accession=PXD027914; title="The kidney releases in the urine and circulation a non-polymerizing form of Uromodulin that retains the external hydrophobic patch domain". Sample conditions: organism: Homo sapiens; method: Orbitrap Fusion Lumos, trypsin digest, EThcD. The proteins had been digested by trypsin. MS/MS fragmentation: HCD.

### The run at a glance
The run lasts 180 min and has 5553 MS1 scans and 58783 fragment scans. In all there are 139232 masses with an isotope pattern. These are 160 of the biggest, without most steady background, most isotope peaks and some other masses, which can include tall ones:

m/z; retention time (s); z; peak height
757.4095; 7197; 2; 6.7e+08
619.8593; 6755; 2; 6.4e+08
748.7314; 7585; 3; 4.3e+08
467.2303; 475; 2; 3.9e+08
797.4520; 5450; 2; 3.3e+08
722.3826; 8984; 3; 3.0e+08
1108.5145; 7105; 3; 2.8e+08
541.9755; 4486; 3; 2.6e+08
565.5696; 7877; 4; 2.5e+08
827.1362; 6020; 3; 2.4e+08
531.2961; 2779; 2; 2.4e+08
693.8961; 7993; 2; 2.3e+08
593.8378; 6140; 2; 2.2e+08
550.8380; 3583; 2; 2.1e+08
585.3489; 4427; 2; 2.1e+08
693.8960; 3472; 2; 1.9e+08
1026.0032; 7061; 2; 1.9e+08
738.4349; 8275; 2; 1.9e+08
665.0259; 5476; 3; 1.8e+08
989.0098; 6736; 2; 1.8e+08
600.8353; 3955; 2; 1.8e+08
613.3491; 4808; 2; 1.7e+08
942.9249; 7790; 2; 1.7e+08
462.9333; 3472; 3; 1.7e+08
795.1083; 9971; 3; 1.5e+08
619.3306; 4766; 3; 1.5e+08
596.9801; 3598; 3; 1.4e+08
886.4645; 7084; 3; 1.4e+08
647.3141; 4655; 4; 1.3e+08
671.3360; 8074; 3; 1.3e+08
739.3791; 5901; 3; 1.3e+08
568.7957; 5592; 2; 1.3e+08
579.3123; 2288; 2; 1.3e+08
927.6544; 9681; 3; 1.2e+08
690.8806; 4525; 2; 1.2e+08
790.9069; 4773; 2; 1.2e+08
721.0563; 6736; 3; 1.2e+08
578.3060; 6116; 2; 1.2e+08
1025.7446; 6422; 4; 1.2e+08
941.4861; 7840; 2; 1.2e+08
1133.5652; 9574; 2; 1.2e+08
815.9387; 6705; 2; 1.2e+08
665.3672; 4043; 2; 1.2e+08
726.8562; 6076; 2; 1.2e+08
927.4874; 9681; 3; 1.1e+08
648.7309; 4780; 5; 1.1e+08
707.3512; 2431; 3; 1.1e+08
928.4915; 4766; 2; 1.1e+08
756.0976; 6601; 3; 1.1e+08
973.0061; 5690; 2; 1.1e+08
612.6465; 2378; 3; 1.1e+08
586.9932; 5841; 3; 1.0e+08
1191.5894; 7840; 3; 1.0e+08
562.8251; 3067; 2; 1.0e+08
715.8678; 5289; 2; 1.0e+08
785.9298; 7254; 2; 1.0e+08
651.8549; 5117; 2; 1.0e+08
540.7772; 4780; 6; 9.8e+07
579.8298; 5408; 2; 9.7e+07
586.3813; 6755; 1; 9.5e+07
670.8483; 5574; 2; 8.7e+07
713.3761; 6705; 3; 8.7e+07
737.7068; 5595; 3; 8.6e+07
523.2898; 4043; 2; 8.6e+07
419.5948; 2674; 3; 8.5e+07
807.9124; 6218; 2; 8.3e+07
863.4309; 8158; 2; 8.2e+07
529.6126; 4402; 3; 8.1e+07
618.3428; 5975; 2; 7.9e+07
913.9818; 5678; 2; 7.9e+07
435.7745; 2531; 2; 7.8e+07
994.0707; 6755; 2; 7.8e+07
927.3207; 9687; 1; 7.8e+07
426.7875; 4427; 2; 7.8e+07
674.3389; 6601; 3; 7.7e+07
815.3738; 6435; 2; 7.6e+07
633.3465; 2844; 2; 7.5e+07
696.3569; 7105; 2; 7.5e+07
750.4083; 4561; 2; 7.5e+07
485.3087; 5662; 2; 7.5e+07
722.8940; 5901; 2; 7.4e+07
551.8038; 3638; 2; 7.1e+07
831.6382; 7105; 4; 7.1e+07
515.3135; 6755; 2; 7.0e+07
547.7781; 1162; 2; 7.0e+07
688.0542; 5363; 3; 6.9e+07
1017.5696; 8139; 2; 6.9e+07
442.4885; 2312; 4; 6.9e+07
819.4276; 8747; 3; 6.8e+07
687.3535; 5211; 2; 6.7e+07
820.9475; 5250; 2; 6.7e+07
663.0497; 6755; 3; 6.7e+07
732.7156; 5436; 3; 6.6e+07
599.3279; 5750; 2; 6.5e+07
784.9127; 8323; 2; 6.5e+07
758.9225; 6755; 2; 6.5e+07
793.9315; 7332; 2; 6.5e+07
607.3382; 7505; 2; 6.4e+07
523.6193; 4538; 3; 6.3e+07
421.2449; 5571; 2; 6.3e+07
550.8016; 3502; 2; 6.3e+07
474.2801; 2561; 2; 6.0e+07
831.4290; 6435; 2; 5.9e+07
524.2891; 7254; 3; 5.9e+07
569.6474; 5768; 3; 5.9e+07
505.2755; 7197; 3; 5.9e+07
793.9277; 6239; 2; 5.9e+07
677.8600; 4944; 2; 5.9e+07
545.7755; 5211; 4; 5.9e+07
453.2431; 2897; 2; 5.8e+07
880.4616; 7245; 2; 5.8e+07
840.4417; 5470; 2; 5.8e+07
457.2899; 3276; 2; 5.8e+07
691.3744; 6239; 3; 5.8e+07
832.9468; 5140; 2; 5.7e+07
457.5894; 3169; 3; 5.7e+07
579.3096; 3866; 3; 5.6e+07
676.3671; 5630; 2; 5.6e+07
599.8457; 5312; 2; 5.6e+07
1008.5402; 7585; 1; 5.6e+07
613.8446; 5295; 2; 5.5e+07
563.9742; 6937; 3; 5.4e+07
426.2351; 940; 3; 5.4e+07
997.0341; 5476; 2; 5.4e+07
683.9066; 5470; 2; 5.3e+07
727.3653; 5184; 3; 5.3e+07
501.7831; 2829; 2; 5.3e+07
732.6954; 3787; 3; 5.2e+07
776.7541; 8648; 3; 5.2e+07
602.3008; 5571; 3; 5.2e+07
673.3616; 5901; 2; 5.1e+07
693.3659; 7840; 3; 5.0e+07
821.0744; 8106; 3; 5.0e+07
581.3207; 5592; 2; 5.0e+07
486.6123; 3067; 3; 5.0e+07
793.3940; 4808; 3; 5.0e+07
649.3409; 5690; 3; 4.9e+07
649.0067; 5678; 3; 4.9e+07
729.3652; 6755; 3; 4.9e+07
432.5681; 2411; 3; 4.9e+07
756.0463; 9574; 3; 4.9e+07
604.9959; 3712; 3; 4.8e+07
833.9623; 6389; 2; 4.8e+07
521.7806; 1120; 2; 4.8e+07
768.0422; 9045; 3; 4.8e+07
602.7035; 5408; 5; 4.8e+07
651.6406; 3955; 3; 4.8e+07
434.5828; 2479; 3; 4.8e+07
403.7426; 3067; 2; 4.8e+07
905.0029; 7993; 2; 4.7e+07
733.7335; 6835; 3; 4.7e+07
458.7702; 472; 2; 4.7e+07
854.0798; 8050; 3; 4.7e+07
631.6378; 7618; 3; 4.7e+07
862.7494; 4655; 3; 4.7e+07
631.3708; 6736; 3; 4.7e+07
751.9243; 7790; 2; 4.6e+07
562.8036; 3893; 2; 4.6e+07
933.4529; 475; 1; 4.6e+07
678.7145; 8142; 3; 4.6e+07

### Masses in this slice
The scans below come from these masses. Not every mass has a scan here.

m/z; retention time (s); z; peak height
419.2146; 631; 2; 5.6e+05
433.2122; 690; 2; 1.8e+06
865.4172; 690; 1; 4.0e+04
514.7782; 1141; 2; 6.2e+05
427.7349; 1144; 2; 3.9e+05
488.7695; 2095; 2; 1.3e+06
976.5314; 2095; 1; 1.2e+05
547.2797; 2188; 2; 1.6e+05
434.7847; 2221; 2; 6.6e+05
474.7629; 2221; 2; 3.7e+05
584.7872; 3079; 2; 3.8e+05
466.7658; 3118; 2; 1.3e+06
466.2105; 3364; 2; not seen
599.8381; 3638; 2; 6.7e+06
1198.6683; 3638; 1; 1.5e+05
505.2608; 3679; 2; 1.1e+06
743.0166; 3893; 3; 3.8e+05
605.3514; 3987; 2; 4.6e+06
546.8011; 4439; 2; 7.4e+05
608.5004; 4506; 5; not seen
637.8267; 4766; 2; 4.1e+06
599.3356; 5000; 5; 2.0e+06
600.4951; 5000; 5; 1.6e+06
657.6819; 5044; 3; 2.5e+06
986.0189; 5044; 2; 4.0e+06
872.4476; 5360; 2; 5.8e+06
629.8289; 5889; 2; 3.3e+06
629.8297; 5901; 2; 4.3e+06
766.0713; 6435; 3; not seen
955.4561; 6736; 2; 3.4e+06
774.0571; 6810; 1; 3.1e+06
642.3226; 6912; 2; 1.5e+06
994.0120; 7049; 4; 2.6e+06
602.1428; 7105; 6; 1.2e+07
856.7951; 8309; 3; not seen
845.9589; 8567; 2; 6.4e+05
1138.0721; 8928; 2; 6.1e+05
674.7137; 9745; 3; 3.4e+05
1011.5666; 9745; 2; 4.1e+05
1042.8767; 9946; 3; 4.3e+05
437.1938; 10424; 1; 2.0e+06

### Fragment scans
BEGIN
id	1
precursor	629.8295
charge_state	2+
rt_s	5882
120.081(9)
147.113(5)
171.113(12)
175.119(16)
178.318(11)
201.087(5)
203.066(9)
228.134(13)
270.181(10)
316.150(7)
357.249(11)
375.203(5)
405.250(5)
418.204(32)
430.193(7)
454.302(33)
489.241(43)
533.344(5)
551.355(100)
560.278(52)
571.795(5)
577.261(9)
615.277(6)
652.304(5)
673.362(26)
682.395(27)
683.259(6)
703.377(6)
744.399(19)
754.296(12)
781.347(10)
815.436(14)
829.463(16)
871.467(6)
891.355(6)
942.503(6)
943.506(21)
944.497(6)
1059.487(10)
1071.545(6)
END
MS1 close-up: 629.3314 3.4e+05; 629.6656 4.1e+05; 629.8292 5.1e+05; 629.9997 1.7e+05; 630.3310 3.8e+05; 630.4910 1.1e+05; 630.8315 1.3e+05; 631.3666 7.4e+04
Peptide candidates:
#1 SDLNFMPPPLK: 99%
Fragment assignments:
551.355,y5
454.302,y4
682.395,y6
943.506,y8
829.463,y7
228.134,int. LN
357.249,y3
203.066,b2
577.261,b5
120.081,immonium F
316.150,b3
430.193,b4
375.203,int. LNF
405.250,int. PPPL
147.113,y1

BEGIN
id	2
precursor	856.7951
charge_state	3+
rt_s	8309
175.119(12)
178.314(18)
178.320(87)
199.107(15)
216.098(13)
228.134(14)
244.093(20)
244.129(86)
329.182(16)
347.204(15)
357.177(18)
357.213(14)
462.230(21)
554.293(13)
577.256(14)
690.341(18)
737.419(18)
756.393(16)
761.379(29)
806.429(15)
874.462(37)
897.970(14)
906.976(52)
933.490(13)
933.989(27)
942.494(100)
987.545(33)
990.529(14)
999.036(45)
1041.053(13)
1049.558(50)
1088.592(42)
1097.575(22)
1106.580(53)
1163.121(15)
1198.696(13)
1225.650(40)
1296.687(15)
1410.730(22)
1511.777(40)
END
Peptide candidates:
#1 SGVINTLATTVTNAHTILALDDATR: 99%
Fragment assignments:
942.494,y18²⁺
244.129,b3
1106.580,y21²⁺
906.976,y17²⁺
1049.558,y20²⁺
999.036,y19²⁺
1088.592,y10
1511.777,y14
1225.650,y11
874.462,y8
987.545,y9
761.379,y7
933.989,y18-NH3²⁺
1097.575,y21-H2O²⁺
1410.730,y13
462.230,y4
690.341,y6
756.393,y14²⁺
329.182,int. INT
1163.121,y22²⁺
1296.687,y12
347.204,y3
357.213,b4
897.970,y17-H2O²⁺
228.134,int. IN
990.529,y19-NH3²⁺
577.256,y5
216.098,int. NT
933.490,y18-H2O²⁺
1041.053,y20-NH3²⁺
554.293,b6-H2O
175.119,y1

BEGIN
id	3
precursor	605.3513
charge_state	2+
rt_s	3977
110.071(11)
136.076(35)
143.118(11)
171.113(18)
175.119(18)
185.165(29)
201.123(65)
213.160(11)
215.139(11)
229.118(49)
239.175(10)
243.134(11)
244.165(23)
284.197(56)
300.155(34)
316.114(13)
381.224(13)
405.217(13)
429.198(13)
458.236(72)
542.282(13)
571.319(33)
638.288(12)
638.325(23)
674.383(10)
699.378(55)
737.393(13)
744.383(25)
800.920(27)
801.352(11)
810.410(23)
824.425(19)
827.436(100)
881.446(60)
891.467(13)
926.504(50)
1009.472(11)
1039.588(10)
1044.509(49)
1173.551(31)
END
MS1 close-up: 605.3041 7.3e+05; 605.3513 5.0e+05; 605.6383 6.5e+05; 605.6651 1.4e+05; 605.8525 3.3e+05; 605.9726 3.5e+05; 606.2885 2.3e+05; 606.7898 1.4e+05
Peptide candidates:
#1 GLLVQQLPADR: 99%
Fragment assignments:
827.436,y7
458.236,y4
284.197,b3
699.378,y6
926.504,y8
571.319,y5
185.165,int. LV-CO
810.410,y7-NH3
171.113,b2
175.119,y1
405.217,y7-H2O²⁺
143.118,a2
213.160,int. LV
1039.588,y9

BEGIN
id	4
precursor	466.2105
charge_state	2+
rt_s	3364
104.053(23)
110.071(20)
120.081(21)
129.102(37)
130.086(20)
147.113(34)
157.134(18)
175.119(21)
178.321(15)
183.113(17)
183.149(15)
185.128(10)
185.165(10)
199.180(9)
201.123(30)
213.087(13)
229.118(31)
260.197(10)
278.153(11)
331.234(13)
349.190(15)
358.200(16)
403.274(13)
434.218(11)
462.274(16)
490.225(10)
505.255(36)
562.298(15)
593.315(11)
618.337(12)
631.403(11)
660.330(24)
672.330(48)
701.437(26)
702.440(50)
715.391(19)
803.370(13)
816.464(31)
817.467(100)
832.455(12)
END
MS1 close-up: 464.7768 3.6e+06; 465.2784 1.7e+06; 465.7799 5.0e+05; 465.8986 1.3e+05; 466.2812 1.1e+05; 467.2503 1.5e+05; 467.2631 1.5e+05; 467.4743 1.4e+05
Peptide candidates: no reliable match
A peptide near this m/z would explain some peaks: LRTEGDMMLAMK (3+), giving y1 147.113, y2 278.153, y3 349.190, y4 462.274, y5 593.315, b6 672.330, b7 803.370

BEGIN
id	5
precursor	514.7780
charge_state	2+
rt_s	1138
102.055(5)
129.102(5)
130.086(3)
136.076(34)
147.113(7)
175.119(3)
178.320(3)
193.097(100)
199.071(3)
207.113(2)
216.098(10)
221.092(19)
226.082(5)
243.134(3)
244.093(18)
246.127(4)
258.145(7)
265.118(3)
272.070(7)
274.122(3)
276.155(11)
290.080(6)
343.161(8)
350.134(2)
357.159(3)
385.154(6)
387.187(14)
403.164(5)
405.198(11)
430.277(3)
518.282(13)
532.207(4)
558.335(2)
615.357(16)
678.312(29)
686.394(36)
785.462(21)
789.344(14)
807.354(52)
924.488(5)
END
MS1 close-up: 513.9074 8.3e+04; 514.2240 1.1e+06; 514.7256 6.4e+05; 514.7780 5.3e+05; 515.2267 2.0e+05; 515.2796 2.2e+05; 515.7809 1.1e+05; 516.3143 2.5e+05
Peptide candidates:
#1 NEVAGQALAR: 99%
Fragment assignments:
686.394,y7
785.462,y8
244.093,b2
615.357,y6
216.098,a2
343.161,b3
226.082,b2-H2O
102.055,immonium E
430.277,y4
175.119,y1
558.335,y5
Apparently also in the isolation window: GYEC(+57.02)IEEK (2+), giving y1 147.113, b2 221.092, y2 276.155, b3 350.134, y3 405.198, y4 518.282, y5 678.312, y6 807.354

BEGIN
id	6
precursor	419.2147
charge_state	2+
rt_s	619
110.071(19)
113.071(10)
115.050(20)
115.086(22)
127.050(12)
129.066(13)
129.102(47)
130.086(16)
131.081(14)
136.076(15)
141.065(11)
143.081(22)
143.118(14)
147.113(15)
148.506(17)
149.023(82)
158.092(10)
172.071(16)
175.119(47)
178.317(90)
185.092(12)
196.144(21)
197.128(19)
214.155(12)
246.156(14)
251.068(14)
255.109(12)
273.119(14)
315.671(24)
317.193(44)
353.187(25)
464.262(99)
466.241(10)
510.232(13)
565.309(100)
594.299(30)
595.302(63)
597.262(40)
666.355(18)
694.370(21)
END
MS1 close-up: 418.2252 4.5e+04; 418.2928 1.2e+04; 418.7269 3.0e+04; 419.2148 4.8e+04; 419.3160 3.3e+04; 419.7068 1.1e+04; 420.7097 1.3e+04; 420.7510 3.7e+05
Peptide candidates: no reliable match

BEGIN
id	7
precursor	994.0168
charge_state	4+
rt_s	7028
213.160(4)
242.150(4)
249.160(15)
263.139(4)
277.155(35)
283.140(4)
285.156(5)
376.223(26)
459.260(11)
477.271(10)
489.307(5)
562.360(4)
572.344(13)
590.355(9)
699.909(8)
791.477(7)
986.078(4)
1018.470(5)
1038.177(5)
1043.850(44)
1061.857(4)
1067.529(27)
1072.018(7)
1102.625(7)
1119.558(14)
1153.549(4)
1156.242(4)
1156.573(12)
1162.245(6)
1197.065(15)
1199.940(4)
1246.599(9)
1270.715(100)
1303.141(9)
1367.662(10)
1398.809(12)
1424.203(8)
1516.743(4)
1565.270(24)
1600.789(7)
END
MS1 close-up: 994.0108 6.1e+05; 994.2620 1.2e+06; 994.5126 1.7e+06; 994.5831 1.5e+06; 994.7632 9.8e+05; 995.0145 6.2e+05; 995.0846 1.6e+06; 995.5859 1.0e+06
Peptide candidates:
#1 YLVLQGVAPGQLELVSYGKERPVATGNDEQSWAQNR: 90%
Fragment assignments:
1043.850,y28³⁺
277.155,b2
1067.529,y29³⁺
376.223,b3
1565.270,y28²⁺
249.160,a2
1197.065,y21²⁺
1119.558,y31³⁺
1367.662,y24²⁺
1246.599,y22²⁺
1303.141,y23²⁺
1424.203,y25²⁺
1600.789,y29²⁺
1072.018,y19²⁺
1162.245,y32³⁺
1018.470,y8
489.307,b4
285.156,int. QGV
1153.549,y20²⁺
242.150,int. LQ
1516.743,y27²⁺
283.140,int. PGQ
1199.940,y33³⁺
213.160,int. LV
Apparently also in the isolation window: VYLTLKPAPVDTGIVFVR (2+), giving b2 263.139, b4 477.271, b5 590.355, y7 791.477, y10 1102.625, y12 1270.715, y13 1398.809

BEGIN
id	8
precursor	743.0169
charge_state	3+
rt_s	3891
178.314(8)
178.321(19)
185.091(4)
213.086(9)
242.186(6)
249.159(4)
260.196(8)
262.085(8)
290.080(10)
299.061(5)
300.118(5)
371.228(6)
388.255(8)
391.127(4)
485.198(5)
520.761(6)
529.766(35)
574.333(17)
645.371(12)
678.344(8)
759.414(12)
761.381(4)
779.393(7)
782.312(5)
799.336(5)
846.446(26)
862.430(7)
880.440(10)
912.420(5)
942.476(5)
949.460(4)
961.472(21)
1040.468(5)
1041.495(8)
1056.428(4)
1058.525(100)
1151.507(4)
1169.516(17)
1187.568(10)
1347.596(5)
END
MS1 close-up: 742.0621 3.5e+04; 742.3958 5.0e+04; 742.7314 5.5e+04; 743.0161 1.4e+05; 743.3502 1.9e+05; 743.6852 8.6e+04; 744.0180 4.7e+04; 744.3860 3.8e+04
Peptide candidates:
#1 LKDGTYTTC(+57.02)EPDSNAWQLK: 99%
Fragment assignments:
1058.525,y9
529.766,y9²⁺
846.446,y7
961.472,y8
574.333,y4
1169.516,b10
645.371,y5
759.414,y6
1187.568,y10
290.080,int. C(+57.02)E
880.440,b8
213.086,int. PD
388.255,y3
262.085,int. TC(+57.02)
678.344,b6
1041.495,y9-NH3
260.196,y2
779.393,b7
862.430,b8-H2O
242.186,b2
371.228,y3-NH3
520.761,y9-H2O²⁺
300.118,int. PDS
1347.596,y11
1040.468,b9
485.198,int. PDSNA
391.127,int. TC(+57.02)E
185.091,int. PD-CO
1151.507,b10-H2O
761.381,b7-H2O

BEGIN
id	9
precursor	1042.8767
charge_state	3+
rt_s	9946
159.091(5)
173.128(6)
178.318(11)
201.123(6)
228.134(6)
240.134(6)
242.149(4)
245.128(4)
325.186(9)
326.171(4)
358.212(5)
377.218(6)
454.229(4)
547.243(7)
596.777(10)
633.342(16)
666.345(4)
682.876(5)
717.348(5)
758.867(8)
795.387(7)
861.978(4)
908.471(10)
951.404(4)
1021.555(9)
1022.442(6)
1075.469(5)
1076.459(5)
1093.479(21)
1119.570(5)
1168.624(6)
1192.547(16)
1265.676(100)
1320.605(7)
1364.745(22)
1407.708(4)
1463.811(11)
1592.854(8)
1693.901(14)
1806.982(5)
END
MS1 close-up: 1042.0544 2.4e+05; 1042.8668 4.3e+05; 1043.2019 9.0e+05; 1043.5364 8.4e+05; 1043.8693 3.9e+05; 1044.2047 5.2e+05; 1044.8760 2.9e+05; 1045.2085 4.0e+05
Peptide candidates:
#1 VTGFSNSEEAAVQLTEVVPFLIEDEFKK: 90%
Fragment assignments:
1265.676,y10
1364.745,y11
1093.479,b11
633.342,y10²⁺
1192.547,b12
1693.901,y14
1463.811,y12
908.471,y7
1021.555,y8
1592.854,y13
1320.605,b13
795.387,y6
240.134,b3-H2O
1022.442,b10
201.123,b2
173.128,a2
1168.624,y9
228.134,int. VQ
1075.469,b11-H2O
1076.459,b11-NH3
1806.982,y15
682.876,y11²⁺
358.212,int. PFL
666.345,y5
951.404,b9
242.149,int. QL
245.128,int. PF

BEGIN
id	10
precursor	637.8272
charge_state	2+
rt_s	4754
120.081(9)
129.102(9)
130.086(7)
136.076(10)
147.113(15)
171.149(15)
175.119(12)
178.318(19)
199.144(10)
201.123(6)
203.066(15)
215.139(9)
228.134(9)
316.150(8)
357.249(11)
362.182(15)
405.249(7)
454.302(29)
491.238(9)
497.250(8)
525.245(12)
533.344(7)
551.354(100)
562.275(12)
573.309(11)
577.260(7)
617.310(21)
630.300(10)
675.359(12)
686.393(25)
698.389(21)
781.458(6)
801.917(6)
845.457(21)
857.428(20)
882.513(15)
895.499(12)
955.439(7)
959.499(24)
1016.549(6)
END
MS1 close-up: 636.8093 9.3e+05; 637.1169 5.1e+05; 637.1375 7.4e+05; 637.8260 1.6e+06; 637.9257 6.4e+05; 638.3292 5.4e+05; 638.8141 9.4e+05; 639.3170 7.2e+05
Relative to scan 1, this peptide measures about 16.00 Da heavier. Recurring here: scan 1's b2, b3, b5, y1, y3, y4 and y5. Shifted by that mass: scan 1's y6 to 698.389, y7 to 845.457, y8 to 959.499.
Peptide candidates:
#1 SDLNFM(+15.99)PPPLK: 99%
Fragment assignments:
551.354,y5
454.302,y4
959.499,y8
845.457,y7
698.389,y6
147.113,y1
203.066,b2
895.499,y8-CH4SO
357.249,y3
228.134,int. LN
120.081,immonium F
129.102,y1-H2O
316.150,b3
577.260,b5
130.086,y1-NH3
405.249,int. PPPL
781.458,y7-CH4SO

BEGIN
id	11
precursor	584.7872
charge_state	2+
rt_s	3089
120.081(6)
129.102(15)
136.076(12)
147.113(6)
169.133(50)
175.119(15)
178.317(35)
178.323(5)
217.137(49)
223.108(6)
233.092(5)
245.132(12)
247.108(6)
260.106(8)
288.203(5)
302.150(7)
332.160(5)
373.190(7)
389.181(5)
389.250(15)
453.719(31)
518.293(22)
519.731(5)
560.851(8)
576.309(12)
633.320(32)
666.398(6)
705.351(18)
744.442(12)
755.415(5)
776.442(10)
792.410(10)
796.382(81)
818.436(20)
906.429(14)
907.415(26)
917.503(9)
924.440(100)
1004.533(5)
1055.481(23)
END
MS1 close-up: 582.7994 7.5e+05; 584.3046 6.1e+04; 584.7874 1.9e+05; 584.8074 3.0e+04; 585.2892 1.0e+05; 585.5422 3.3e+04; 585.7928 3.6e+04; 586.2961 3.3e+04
Peptide candidates:
#1 LMQYDETLR: 99%
Fragment assignments:
924.440,y7
796.382,y6
217.137,a2
633.320,y5
453.719,y7-H2O²⁺
907.415,y7-NH3
1055.481,y8
518.293,y4
389.250,y3
175.119,y1
906.429,y7-H2O
136.076,immonium Y
245.132,b2
260.106,int. MQ
373.190,b3
288.203,y2
519.731,y8-NH3²⁺

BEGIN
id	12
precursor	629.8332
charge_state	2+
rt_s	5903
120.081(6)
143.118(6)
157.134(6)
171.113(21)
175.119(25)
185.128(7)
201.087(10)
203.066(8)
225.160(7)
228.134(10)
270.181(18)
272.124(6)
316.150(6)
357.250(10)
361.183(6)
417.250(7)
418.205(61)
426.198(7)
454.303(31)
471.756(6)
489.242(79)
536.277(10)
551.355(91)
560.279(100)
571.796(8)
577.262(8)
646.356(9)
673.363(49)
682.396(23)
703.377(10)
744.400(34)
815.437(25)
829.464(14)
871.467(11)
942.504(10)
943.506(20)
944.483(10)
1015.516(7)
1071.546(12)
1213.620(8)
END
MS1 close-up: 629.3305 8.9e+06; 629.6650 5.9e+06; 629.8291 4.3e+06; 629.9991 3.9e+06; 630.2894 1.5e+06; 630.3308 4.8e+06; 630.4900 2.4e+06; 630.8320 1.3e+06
The same precursor as scan 1 and at about the same time. The peaks in common include scan 1's b3, b5, y3, y4, y5, y6, y7 and y8.
Peptide candidates:
#1 SDLNFMPPPLK: 90%
Fragment assignments:
551.355,y5
454.303,y4
682.396,y6
943.506,y8
829.464,y7
357.250,y3
203.066,b2
577.262,b5
316.150,b3
120.081,immonium F

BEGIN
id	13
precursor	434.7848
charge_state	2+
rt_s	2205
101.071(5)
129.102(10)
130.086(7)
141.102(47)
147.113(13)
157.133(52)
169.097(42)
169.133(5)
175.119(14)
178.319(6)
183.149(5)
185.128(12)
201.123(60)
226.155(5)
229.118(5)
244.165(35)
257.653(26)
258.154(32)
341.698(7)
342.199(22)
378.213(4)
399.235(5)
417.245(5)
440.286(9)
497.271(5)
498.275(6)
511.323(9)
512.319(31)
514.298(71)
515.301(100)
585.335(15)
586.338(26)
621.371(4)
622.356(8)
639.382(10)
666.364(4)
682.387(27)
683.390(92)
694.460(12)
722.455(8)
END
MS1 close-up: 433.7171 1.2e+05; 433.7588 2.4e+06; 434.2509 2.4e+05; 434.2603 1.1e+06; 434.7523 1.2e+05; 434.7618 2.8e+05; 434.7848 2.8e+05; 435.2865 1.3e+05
Peptide candidates: no reliable match

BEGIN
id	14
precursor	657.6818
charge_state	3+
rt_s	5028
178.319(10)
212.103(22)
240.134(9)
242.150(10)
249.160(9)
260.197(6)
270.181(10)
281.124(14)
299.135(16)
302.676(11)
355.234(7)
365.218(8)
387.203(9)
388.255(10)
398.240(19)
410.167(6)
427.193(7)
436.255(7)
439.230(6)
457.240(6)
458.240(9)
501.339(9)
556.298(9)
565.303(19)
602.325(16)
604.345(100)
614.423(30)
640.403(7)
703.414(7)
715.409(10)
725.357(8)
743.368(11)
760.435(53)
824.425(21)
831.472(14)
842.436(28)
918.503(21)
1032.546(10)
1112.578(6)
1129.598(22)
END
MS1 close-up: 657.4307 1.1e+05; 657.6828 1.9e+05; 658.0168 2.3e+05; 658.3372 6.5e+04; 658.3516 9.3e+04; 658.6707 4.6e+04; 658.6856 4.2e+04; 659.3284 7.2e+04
Peptide candidates:
#1 AGSGALTQGVPNSAGVPAAFAK: 99%
Fragment assignments:
604.345,y6
760.435,y8
842.436,b10
212.103,int. PN
1129.598,y12
824.425,b10-H2O
918.503,y10
565.303,y12²⁺
299.135,int. PNS
281.124,int. PNS-H2O
831.472,y9
743.368,b9
302.676,y6²⁺
1032.546,y11
242.150,int. GAL
387.203,int. PAAF
458.240,int. PAAFA
556.298,y12-H2O²⁺
240.134,int. PAA
365.218,y3
725.357,b9-H2O
436.255,y4
703.414,y7
427.193,int. PNSAG
439.230,b6-H2O
457.240,b6
1112.578,y12-NH3

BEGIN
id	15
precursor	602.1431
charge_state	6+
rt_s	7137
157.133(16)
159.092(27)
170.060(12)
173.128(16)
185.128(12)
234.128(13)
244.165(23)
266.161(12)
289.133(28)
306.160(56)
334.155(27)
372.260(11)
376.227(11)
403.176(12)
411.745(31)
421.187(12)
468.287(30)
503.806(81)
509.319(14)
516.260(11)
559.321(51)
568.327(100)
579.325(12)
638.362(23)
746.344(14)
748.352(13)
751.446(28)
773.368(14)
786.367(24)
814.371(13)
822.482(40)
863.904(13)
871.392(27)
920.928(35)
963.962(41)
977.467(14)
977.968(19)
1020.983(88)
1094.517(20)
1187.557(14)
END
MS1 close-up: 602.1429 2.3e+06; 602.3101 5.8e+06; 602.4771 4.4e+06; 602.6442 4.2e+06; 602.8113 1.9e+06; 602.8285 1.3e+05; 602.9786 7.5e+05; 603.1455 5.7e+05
Peptide candidates:
#1 NFSLAMPYLIDEGYSRGDLGLAMSAIAIAYGLSK: 60%
Fragment assignments:
503.806,y10²⁺
822.482,y8
411.745,y8²⁺
468.287,y9²⁺
751.446,y7
638.362,y6
234.128,a2
376.227,y7²⁺

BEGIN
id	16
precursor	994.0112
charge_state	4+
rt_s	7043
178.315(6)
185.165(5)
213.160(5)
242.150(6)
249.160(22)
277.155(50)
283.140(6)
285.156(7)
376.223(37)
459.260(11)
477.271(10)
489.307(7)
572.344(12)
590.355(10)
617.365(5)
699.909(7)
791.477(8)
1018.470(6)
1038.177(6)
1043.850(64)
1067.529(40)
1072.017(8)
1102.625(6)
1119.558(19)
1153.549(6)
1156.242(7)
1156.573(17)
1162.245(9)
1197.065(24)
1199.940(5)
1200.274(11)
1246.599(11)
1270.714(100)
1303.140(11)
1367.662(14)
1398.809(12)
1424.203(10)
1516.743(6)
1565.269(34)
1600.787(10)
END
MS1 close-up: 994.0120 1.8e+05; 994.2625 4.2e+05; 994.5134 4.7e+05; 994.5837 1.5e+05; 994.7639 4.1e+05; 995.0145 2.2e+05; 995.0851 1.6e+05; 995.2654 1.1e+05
Same precursor as scan 7 and at about the same time. Shared peaks include scan 7's y27²⁺, y28²⁺, y28³⁺, y29²⁺, y29³⁺, y31³⁺, y32³⁺ and y33³⁺.
Peptide candidates:
#1 YLVLQGVAPGQLELVSYGKERPVATGNDEQSWAQNR: 90%
Fragment assignments:
1043.850,y28³⁺
277.155,b2
1067.529,y29³⁺
376.223,b3
1565.269,y28²⁺
1197.065,y21²⁺
249.160,a2
1119.558,y31³⁺
1367.662,y24²⁺
1200.274,y33³⁺ M+1
1246.599,y22²⁺
1303.140,y23²⁺
1424.203,y25²⁺
1600.787,y29²⁺
1162.245,y32³⁺
1072.017,y19²⁺
285.156,int. QGV
489.307,b4
1018.470,y8
283.140,int. PGQ
1153.549,y20²⁺
1516.743,y27²⁺
242.150,int. LQ
213.160,int. LV
185.165,int. LV-CO
1199.940,y33³⁺
617.365,b5
Apparently also in the isolation window: VYLTLKPAPVDTGIVFVR (2+), giving b4 477.271, b5 590.355, y7 791.477, y10 1102.625, y12 1270.714, y13 1398.809

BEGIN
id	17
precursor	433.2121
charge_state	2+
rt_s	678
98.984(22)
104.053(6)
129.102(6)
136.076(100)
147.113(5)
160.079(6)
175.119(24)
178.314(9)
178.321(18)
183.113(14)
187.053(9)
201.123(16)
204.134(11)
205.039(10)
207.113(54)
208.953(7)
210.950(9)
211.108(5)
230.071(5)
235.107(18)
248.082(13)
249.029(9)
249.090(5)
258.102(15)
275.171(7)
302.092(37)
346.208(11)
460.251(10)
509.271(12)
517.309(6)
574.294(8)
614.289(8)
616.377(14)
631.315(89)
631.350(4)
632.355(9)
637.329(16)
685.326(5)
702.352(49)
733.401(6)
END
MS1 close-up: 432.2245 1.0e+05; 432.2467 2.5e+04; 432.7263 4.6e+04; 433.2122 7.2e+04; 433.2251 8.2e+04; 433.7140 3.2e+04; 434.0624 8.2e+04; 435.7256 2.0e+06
Peptide candidates:
#1 YAGNGLDR: 99%
Fragment assignments:
136.076,immonium Y
631.315,y6
207.113,a2
702.352,y7
175.119,y1
235.107,b2
460.251,y4
574.294,y5
614.289,y6-NH3
685.326,y7-NH3

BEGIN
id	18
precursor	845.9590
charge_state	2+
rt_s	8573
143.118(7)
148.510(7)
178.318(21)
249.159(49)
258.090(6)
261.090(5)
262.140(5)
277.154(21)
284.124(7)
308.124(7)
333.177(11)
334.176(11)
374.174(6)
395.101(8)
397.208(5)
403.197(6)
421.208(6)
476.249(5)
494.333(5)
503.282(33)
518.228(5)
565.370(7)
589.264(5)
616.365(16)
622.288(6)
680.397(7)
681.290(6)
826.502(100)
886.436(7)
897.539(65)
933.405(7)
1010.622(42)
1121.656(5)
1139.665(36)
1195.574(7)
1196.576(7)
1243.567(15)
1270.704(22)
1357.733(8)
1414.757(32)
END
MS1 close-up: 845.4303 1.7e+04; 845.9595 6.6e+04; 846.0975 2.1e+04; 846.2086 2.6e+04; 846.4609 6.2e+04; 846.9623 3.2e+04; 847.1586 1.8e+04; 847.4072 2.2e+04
Peptide candidates:
#1 LYGSMELAPLIGLADK: 99%
Fragment assignments:
826.502,y8
897.539,y9
249.159,a2
1010.622,y10
1139.665,y11
503.282,y5
1414.757,y14
1270.704,y12
277.154,b2
616.365,y6
334.176,b3
333.177,y3
1357.733,y13
308.124,int. YGS
565.370,int. PLIGLA
403.197,b4-H2O
681.290,b6
421.208,b4
374.174,int. MEL
494.333,int. PLIGL
261.090,int. ME
1121.656,y11-H2O
262.140,y2

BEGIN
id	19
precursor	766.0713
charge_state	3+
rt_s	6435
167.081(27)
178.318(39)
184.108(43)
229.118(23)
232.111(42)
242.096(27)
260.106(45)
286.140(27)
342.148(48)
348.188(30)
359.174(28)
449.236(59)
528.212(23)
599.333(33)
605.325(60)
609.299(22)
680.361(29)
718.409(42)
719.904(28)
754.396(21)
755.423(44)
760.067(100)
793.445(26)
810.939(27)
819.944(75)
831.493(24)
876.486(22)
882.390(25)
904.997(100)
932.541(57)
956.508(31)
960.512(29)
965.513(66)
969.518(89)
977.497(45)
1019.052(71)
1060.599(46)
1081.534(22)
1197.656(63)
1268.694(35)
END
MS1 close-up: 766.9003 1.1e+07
Peptide candidates:
#1 QMVEGIEAGLAHQTLLGVTGSGK: 99%
Fragment assignments:
904.997,y19²⁺
760.067,parent-H2O³⁺
969.518,y20²⁺
819.944,y17²⁺
1019.052,y21²⁺
1197.656,y12
605.325,y7
449.236,y5
932.541,y10
342.148,b3-NH3
1060.599,y11
260.106,b2
755.423,y16²⁺
718.409,y8
232.111,a2
1268.694,y13
599.333,y12²⁺
348.188,y4
960.512,y20-H2O²⁺
719.904,y15²⁺
359.174,b3
242.096,b2-H2O
286.140,int. VEG
810.939,y17-H2O²⁺
831.493,y9
528.212,b5-NH3
229.118,int. VE
876.486,y18²⁺
1081.534,b11-H2O

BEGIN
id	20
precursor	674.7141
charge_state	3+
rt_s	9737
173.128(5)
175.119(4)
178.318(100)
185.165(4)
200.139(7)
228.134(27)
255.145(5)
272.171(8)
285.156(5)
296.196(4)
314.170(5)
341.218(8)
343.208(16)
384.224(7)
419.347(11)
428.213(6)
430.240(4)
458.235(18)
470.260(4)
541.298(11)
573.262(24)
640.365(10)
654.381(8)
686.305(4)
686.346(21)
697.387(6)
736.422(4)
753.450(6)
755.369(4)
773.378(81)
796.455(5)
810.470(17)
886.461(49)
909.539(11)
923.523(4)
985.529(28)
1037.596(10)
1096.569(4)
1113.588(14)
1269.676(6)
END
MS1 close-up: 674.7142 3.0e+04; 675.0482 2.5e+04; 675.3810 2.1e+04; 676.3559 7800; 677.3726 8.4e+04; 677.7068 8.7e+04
Peptide candidates:
#1 INIAEIVGVQVISLDDAPR: 99%
Fragment assignments:
773.378,y7
886.461,y8
985.529,y9
228.134,b2
573.262,y5
686.346,y6
458.235,y4
810.470,b8
343.208,y3
1113.588,y10
909.539,b9
541.298,b5
1037.596,b10
341.218,b3
272.171,y2
654.381,b6
384.224,int. VGVQ
200.139,a2
1269.676,y12
428.213,int. NIAE
753.450,b7
285.156,int. GVQ
314.170,int. IAE
255.145,y2-NH3
736.422,b7-NH3
1096.569,y10-NH3
755.369,y7-H2O
175.119,y1

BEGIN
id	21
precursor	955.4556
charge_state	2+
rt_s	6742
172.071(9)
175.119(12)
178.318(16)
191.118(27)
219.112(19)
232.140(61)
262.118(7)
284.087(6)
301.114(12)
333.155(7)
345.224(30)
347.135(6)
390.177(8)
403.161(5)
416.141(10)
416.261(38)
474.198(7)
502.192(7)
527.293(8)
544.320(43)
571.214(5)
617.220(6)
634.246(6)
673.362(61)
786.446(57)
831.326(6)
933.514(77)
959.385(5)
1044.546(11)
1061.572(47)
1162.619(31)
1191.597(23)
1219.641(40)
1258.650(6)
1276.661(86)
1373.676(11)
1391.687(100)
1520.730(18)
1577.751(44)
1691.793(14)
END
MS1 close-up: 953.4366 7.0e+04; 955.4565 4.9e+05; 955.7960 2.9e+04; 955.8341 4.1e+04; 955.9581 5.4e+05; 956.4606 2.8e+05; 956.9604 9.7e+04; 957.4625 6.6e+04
Peptide candidates:
#1 AFNGEDGGTQFLEQAIGR: 99%
Fragment assignments:
1391.687,y13
1276.661,y12
933.514,y8
673.362,y6
232.140,y2
786.446,y7
1061.572,y9
1577.751,y15
544.320,y5
1219.641,y11
416.261,y4
1162.619,y10
345.224,y3
191.118,a2
219.112,b2
1520.730,y14
1691.793,y16
175.119,y1
301.114,int. NGE
1044.546,y9-NH3
1373.676,y13-H2O
416.141,int. NGED
172.071,int. NG
527.293,y5-NH3
390.177,b4
262.118,int. FN
333.155,b3
502.192,b5-NH3
634.246,b6
1258.650,y12-H2O
831.326,b9-H2O
617.220,b6-NH3
959.385,b10-H2O

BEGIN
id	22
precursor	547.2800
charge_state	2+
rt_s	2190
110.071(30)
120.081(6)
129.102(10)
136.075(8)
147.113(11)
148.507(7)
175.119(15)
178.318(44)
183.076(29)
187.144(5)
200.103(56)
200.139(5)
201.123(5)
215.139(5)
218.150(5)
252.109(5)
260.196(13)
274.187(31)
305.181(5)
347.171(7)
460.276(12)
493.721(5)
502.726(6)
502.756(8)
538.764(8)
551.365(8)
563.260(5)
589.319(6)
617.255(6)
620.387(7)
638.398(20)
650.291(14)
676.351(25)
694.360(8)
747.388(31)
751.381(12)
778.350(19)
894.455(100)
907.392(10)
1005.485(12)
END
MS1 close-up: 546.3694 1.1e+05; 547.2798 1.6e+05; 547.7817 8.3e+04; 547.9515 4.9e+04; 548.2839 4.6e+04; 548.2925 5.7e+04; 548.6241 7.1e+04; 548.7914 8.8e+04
Peptide candidates:
#1 AQFASEAELK: 99%
Fragment assignments:
894.455,y8
200.103,b2
747.388,y7
183.076,b2-NH3
676.351,y6
260.196,y2
1005.485,y9-NH3
460.276,y4
147.113,y1
129.102,y1-H2O
502.756,y9-H2O²⁺
538.764,parent-NH3²⁺
347.171,b3
120.081,immonium F
617.255,b6-NH3
589.319,y5

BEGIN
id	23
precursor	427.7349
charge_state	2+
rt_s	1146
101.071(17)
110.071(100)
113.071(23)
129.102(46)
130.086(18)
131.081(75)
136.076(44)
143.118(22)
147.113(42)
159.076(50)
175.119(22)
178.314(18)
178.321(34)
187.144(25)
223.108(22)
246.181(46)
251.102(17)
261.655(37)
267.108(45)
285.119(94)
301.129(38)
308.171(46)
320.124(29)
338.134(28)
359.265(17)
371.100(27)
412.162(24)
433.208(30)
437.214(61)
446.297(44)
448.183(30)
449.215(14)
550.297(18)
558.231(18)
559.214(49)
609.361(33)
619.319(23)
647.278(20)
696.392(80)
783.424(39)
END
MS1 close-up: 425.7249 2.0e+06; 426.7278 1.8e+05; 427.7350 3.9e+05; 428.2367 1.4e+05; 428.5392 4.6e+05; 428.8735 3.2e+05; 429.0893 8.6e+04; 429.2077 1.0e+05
Peptide candidates:
#1 ASSYSIVK: 99%
Fragment assignments:
696.392,y6
131.081,a2
159.076,b2
129.102,y1-H2O
246.181,y2
136.076,immonium Y
446.297,y4
147.113,y1
783.424,y7
609.361,y5
320.124,int. SSY-H2O
338.134,int. SSY
130.086,y1-NH3
359.265,y3
Apparently also in the isolation window: AVHELSAQYHE (3+), giving y2 285.119, b3 308.171, b4 437.214, y3 448.183, b5 550.297, y5 647.278

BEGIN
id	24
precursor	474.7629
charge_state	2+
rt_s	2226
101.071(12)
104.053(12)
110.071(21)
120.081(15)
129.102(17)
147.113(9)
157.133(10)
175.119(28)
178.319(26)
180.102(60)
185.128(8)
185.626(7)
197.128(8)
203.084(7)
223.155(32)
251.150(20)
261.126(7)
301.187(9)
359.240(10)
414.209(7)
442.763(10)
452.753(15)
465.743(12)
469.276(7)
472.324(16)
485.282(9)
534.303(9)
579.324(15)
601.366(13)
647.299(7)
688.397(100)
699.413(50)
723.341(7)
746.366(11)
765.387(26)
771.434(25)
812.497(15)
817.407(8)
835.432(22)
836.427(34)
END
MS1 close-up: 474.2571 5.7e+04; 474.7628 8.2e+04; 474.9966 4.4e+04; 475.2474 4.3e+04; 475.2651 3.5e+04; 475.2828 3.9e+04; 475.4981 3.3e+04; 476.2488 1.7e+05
Peptide candidates:
#1 IM(+15.99)SEIAIR: 75%
#2 IM(+15.99)SEIALR: 25%
Fragment assignments under the best match:
688.397,y6
175.119,y1
771.434,y7-CH4SO
835.432,y7
472.324,y4
601.366,y5
104.053,immonium M
359.240,y3
442.763,parent-CH4SO²⁺
301.187,y5²⁺
197.128,b2-CH4SO
261.126,b2

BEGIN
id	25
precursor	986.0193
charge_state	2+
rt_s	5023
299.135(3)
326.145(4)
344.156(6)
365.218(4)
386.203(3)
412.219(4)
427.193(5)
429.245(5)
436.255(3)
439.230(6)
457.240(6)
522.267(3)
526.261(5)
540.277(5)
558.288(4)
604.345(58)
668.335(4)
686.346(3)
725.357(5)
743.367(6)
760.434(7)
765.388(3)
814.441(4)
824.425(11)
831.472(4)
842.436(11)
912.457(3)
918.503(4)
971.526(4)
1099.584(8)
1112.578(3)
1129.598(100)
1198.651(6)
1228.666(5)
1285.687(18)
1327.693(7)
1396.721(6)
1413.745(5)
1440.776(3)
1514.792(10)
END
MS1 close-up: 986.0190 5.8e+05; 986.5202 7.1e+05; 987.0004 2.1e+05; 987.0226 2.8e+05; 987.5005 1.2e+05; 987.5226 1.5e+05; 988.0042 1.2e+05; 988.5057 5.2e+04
Same neutral mass as scan 14, at another charge and at about the same time. Recurring here: scan 14's b10, y3, y4, y6, y8, y9, y10 and y12.
Peptide candidates:
#1 AGSGALTQGVPNSAGVPAAFAK: 99%
Fragment assignments:
1129.598,y12
604.345,y6
1285.687,y14
824.425,b10-H2O
842.436,b10
1514.792,y16
760.434,y8
344.156,b5
743.367,b9
1396.721,y15-NH3
439.230,b6-H2O
457.240,b6
540.277,b7-H2O
1413.745,y15
526.261,int. PNSAGV
725.357,b9-H2O
429.245,a6
427.193,int. PNSAG
1228.666,y13
918.503,y10
668.335,b8-H2O
365.218,y3
558.288,b7
326.145,b5-H2O
814.441,y17²⁺
831.472,y9
386.203,int. TQGV
1112.578,y12-NH3
436.255,y4
686.346,b8
299.135,int. PNS

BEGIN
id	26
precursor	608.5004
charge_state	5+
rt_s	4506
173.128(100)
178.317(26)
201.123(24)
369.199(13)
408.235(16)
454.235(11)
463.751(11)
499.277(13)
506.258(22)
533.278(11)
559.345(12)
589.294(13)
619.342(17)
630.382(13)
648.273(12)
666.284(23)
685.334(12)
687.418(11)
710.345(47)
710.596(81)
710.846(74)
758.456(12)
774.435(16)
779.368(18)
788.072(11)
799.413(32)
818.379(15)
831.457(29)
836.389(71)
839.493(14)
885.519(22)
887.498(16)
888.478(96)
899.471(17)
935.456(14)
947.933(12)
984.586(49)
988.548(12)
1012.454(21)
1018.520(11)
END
Peptide candidates:
#1 SITDMEHGEQISIPGRDIDEPVLHHGR: 90%
Fragment assignments:
173.128,a2
799.413,y14²⁺
201.123,b2
506.258,y4
899.471,y16²⁺
619.342,y5
408.235,y7²⁺
369.199,y3
463.751,y8-H2O²⁺
788.072,y21³⁺
533.278,y14³⁺

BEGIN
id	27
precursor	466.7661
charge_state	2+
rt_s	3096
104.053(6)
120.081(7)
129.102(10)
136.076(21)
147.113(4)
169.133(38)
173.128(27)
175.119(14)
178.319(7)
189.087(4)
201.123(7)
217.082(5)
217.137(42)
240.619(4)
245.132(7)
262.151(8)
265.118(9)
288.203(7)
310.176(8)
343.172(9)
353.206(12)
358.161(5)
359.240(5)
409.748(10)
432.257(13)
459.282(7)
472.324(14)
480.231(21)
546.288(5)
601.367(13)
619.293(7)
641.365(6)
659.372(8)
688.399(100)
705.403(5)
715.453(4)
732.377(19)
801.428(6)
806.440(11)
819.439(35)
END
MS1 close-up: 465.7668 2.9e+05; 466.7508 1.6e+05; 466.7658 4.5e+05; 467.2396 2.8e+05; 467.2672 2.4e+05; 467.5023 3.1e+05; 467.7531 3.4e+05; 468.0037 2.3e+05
Peptide candidates:
#1 IMSEIAIR: 75%
#2 IMSEIALR: 25%
Fragment assignments under the best match:
688.399,y6
217.137,a2
819.439,y7
175.119,y1
472.324,y4
601.367,y5
288.203,y2
245.132,b2
104.053,immonium M
801.428,y7-H2O
359.240,y3
217.082,int. SE
189.087,int. SE-CO
Apparently also in the isolation window: RADHIFIEELR (3+), giving b3 343.172, b4 480.231, y4 546.288, y5 659.372, y6 806.440

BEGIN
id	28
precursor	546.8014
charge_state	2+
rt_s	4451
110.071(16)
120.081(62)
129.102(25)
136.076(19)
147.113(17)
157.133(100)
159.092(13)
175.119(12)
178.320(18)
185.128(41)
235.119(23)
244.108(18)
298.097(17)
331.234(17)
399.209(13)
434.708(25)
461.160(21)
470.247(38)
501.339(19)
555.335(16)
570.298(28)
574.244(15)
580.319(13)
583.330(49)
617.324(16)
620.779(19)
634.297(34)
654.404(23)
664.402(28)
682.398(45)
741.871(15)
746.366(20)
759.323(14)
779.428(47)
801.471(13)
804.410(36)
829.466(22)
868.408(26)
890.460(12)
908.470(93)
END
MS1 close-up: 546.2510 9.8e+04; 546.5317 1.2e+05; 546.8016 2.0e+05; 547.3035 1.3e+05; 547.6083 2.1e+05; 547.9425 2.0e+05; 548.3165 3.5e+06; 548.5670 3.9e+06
Peptide candidates:
#1 ALEDYGLAIK: 99%
Fragment assignments:
157.133,a2
908.470,y8
779.428,y7
185.128,b2
664.402,y6
129.102,y1-H2O
501.339,y5
136.076,immonium Y
331.234,y3
147.113,y1
890.460,y8-H2O

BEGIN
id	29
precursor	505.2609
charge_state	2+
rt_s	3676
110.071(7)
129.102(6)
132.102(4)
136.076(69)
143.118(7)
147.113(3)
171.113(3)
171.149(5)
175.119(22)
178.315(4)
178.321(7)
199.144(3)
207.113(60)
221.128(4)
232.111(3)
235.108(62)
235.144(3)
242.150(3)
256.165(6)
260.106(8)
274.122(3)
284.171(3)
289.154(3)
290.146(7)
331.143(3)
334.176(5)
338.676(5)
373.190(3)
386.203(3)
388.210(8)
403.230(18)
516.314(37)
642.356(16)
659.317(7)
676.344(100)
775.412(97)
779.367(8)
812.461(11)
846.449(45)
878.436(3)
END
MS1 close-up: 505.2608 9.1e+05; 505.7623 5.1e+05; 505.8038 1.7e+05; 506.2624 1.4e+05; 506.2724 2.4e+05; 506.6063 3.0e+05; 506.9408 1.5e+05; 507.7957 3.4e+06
Peptide candidates:
#1 YAVC(+57.02)LLDR: 99%
Fragment assignments:
676.344,y5
775.412,y6
136.076,immonium Y
235.108,b2
207.113,a2
846.449,y7
516.314,y4
175.119,y1
403.230,y3
388.210,y6²⁺
260.106,int. VC(+57.02)
143.118,int. AV-CO
290.146,y2
659.317,y5-NH3
338.676,y5²⁺
334.176,b3
373.190,int. VC(+57.02)L
274.122,int. C(+57.02)L
171.113,int. AV
331.143,int. AVC(+57.02)
232.111,int. VC(+57.02)-CO
386.203,y3-NH3

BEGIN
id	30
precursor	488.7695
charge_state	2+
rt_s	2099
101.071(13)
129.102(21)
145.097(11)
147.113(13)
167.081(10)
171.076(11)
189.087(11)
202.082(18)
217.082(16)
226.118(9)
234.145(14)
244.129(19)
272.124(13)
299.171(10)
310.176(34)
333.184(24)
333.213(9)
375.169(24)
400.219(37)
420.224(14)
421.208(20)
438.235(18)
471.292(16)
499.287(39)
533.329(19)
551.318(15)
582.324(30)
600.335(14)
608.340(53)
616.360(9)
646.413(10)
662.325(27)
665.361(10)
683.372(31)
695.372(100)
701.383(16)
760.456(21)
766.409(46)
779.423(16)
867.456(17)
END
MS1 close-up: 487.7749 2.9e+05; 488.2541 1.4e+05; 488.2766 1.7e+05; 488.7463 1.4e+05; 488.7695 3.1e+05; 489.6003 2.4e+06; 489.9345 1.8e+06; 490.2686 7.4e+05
Peptide candidates:
#1 TDNLSLVSK: 90%
Fragment assignments:
760.456,y7
129.102,y1-H2O
533.329,y5
217.082,b2
234.145,y2
147.113,y1
189.087,a2
646.413,y6
333.213,y3
Apparently also in the isolation window: KDGVVTTASGLQYK (3+), giving b2 244.129, y2 310.176, b4 400.219, y3 438.235, b5 499.287, y4 551.318, b6 600.335, y5 608.340, y6 695.372, b7 701.383, y7 766.409, y8 867.456

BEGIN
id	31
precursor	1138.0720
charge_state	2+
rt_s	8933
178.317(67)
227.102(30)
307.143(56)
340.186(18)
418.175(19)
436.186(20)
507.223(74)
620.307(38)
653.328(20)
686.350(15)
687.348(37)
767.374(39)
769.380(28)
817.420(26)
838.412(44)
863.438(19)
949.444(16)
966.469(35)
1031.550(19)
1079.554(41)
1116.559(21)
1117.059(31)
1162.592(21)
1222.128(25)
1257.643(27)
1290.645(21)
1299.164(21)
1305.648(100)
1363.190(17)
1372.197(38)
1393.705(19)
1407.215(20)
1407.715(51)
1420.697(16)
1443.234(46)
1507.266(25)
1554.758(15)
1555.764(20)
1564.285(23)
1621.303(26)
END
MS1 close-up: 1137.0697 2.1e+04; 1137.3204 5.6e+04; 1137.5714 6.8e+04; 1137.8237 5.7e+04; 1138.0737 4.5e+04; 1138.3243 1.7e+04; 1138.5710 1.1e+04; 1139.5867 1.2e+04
Peptide candidates: no reliable match

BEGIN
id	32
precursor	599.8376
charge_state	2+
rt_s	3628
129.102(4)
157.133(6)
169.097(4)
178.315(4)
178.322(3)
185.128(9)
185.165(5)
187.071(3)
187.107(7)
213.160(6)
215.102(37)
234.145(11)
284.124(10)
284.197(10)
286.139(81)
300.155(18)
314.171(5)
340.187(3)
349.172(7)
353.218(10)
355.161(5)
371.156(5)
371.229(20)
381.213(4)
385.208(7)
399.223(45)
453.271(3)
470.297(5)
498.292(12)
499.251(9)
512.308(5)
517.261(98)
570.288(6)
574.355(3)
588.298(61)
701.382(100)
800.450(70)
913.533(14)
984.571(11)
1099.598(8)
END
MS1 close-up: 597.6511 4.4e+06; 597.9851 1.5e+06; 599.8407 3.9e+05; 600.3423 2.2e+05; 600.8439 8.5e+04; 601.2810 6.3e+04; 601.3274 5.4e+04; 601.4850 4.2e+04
Peptide candidates:
#1 VDALVIAPADSK: 99%
Fragment assignments:
701.382,y7
517.261,y5
286.139,b3
800.450,y8
588.298,y6
399.223,b4
215.102,b2
371.229,a4
300.155,int. DAL
913.533,y9
498.292,b5
984.571,y10
234.145,y2
284.124,int. PAD
353.218,int. IAPA
284.197,int. ALV
185.128,int. AL
499.251,y5-H2O
1099.598,y11
349.172,y3
187.107,a2
570.288,y6-H2O
213.160,int. LV
157.133,int. AL-CO
185.165,int. LV-CO
470.297,a5
355.161,int. APAD
371.156,int. PADS
381.213,b4-H2O
169.097,int. AP
129.102,y1-H2O
187.071,int. DA

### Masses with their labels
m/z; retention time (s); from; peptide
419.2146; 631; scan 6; unknown
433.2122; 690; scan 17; YAGNGLDR
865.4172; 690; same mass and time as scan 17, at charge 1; YAGNGLDR
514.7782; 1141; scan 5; NEVAGQALAR
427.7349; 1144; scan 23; ASSYSIVK
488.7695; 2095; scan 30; TDNLSLVSK
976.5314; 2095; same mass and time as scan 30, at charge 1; TDNLSLVSK
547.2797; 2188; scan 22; AQFASEAELK
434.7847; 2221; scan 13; unknown
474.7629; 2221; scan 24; IM(+15.99)SEIAIR (I or L uncertain)
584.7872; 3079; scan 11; LMQYDETLR
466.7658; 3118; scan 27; IMSEIAIR (I or L uncertain)
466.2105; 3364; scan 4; unknown
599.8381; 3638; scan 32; VDALVIAPADSK
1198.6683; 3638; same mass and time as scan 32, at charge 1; VDALVIAPADSK
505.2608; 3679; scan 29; YAVC(+57.02)LLDR
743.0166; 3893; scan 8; LKDGTYTTC(+57.02)EPDSNAWQLK
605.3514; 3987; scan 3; GLLVQQLPADR
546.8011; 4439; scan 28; ALEDYGLAIK
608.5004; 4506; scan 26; SITDMEHGEQISIPGRDIDEPVLHHGR
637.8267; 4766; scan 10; SDLNFM(+15.99)PPPLK
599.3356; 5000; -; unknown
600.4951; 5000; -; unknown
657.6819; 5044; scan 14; AGSGALTQGVPNSAGVPAAFAK
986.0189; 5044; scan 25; AGSGALTQGVPNSAGVPAAFAK
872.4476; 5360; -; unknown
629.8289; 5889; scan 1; SDLNFMPPPLK
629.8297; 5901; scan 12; SDLNFMPPPLK
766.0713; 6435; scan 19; QMVEGIEAGLAHQTLLGVTGSGK
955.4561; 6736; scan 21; AFNGEDGGTQFLEQAIGR
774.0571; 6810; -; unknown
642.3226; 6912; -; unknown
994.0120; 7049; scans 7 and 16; YLVLQGVAPGQLELVSYGKERPVATGNDEQSWAQNR
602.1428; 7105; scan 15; NFSLAMPYLIDEGYSRGDLGLAMSAIAIAYGLSK (uncertain)
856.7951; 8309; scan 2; SGVINTLATTVTNAHTILALDDATR
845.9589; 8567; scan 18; LYGSMELAPLIGLADK
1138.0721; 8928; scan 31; unknown
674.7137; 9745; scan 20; INIAEIVGVQVISLDDAPR
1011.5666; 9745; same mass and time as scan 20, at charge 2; INIAEIVGVQVISLDDAPR
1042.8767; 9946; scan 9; VTGFSNSEEAAVQLTEVVPFLIEDEFKK
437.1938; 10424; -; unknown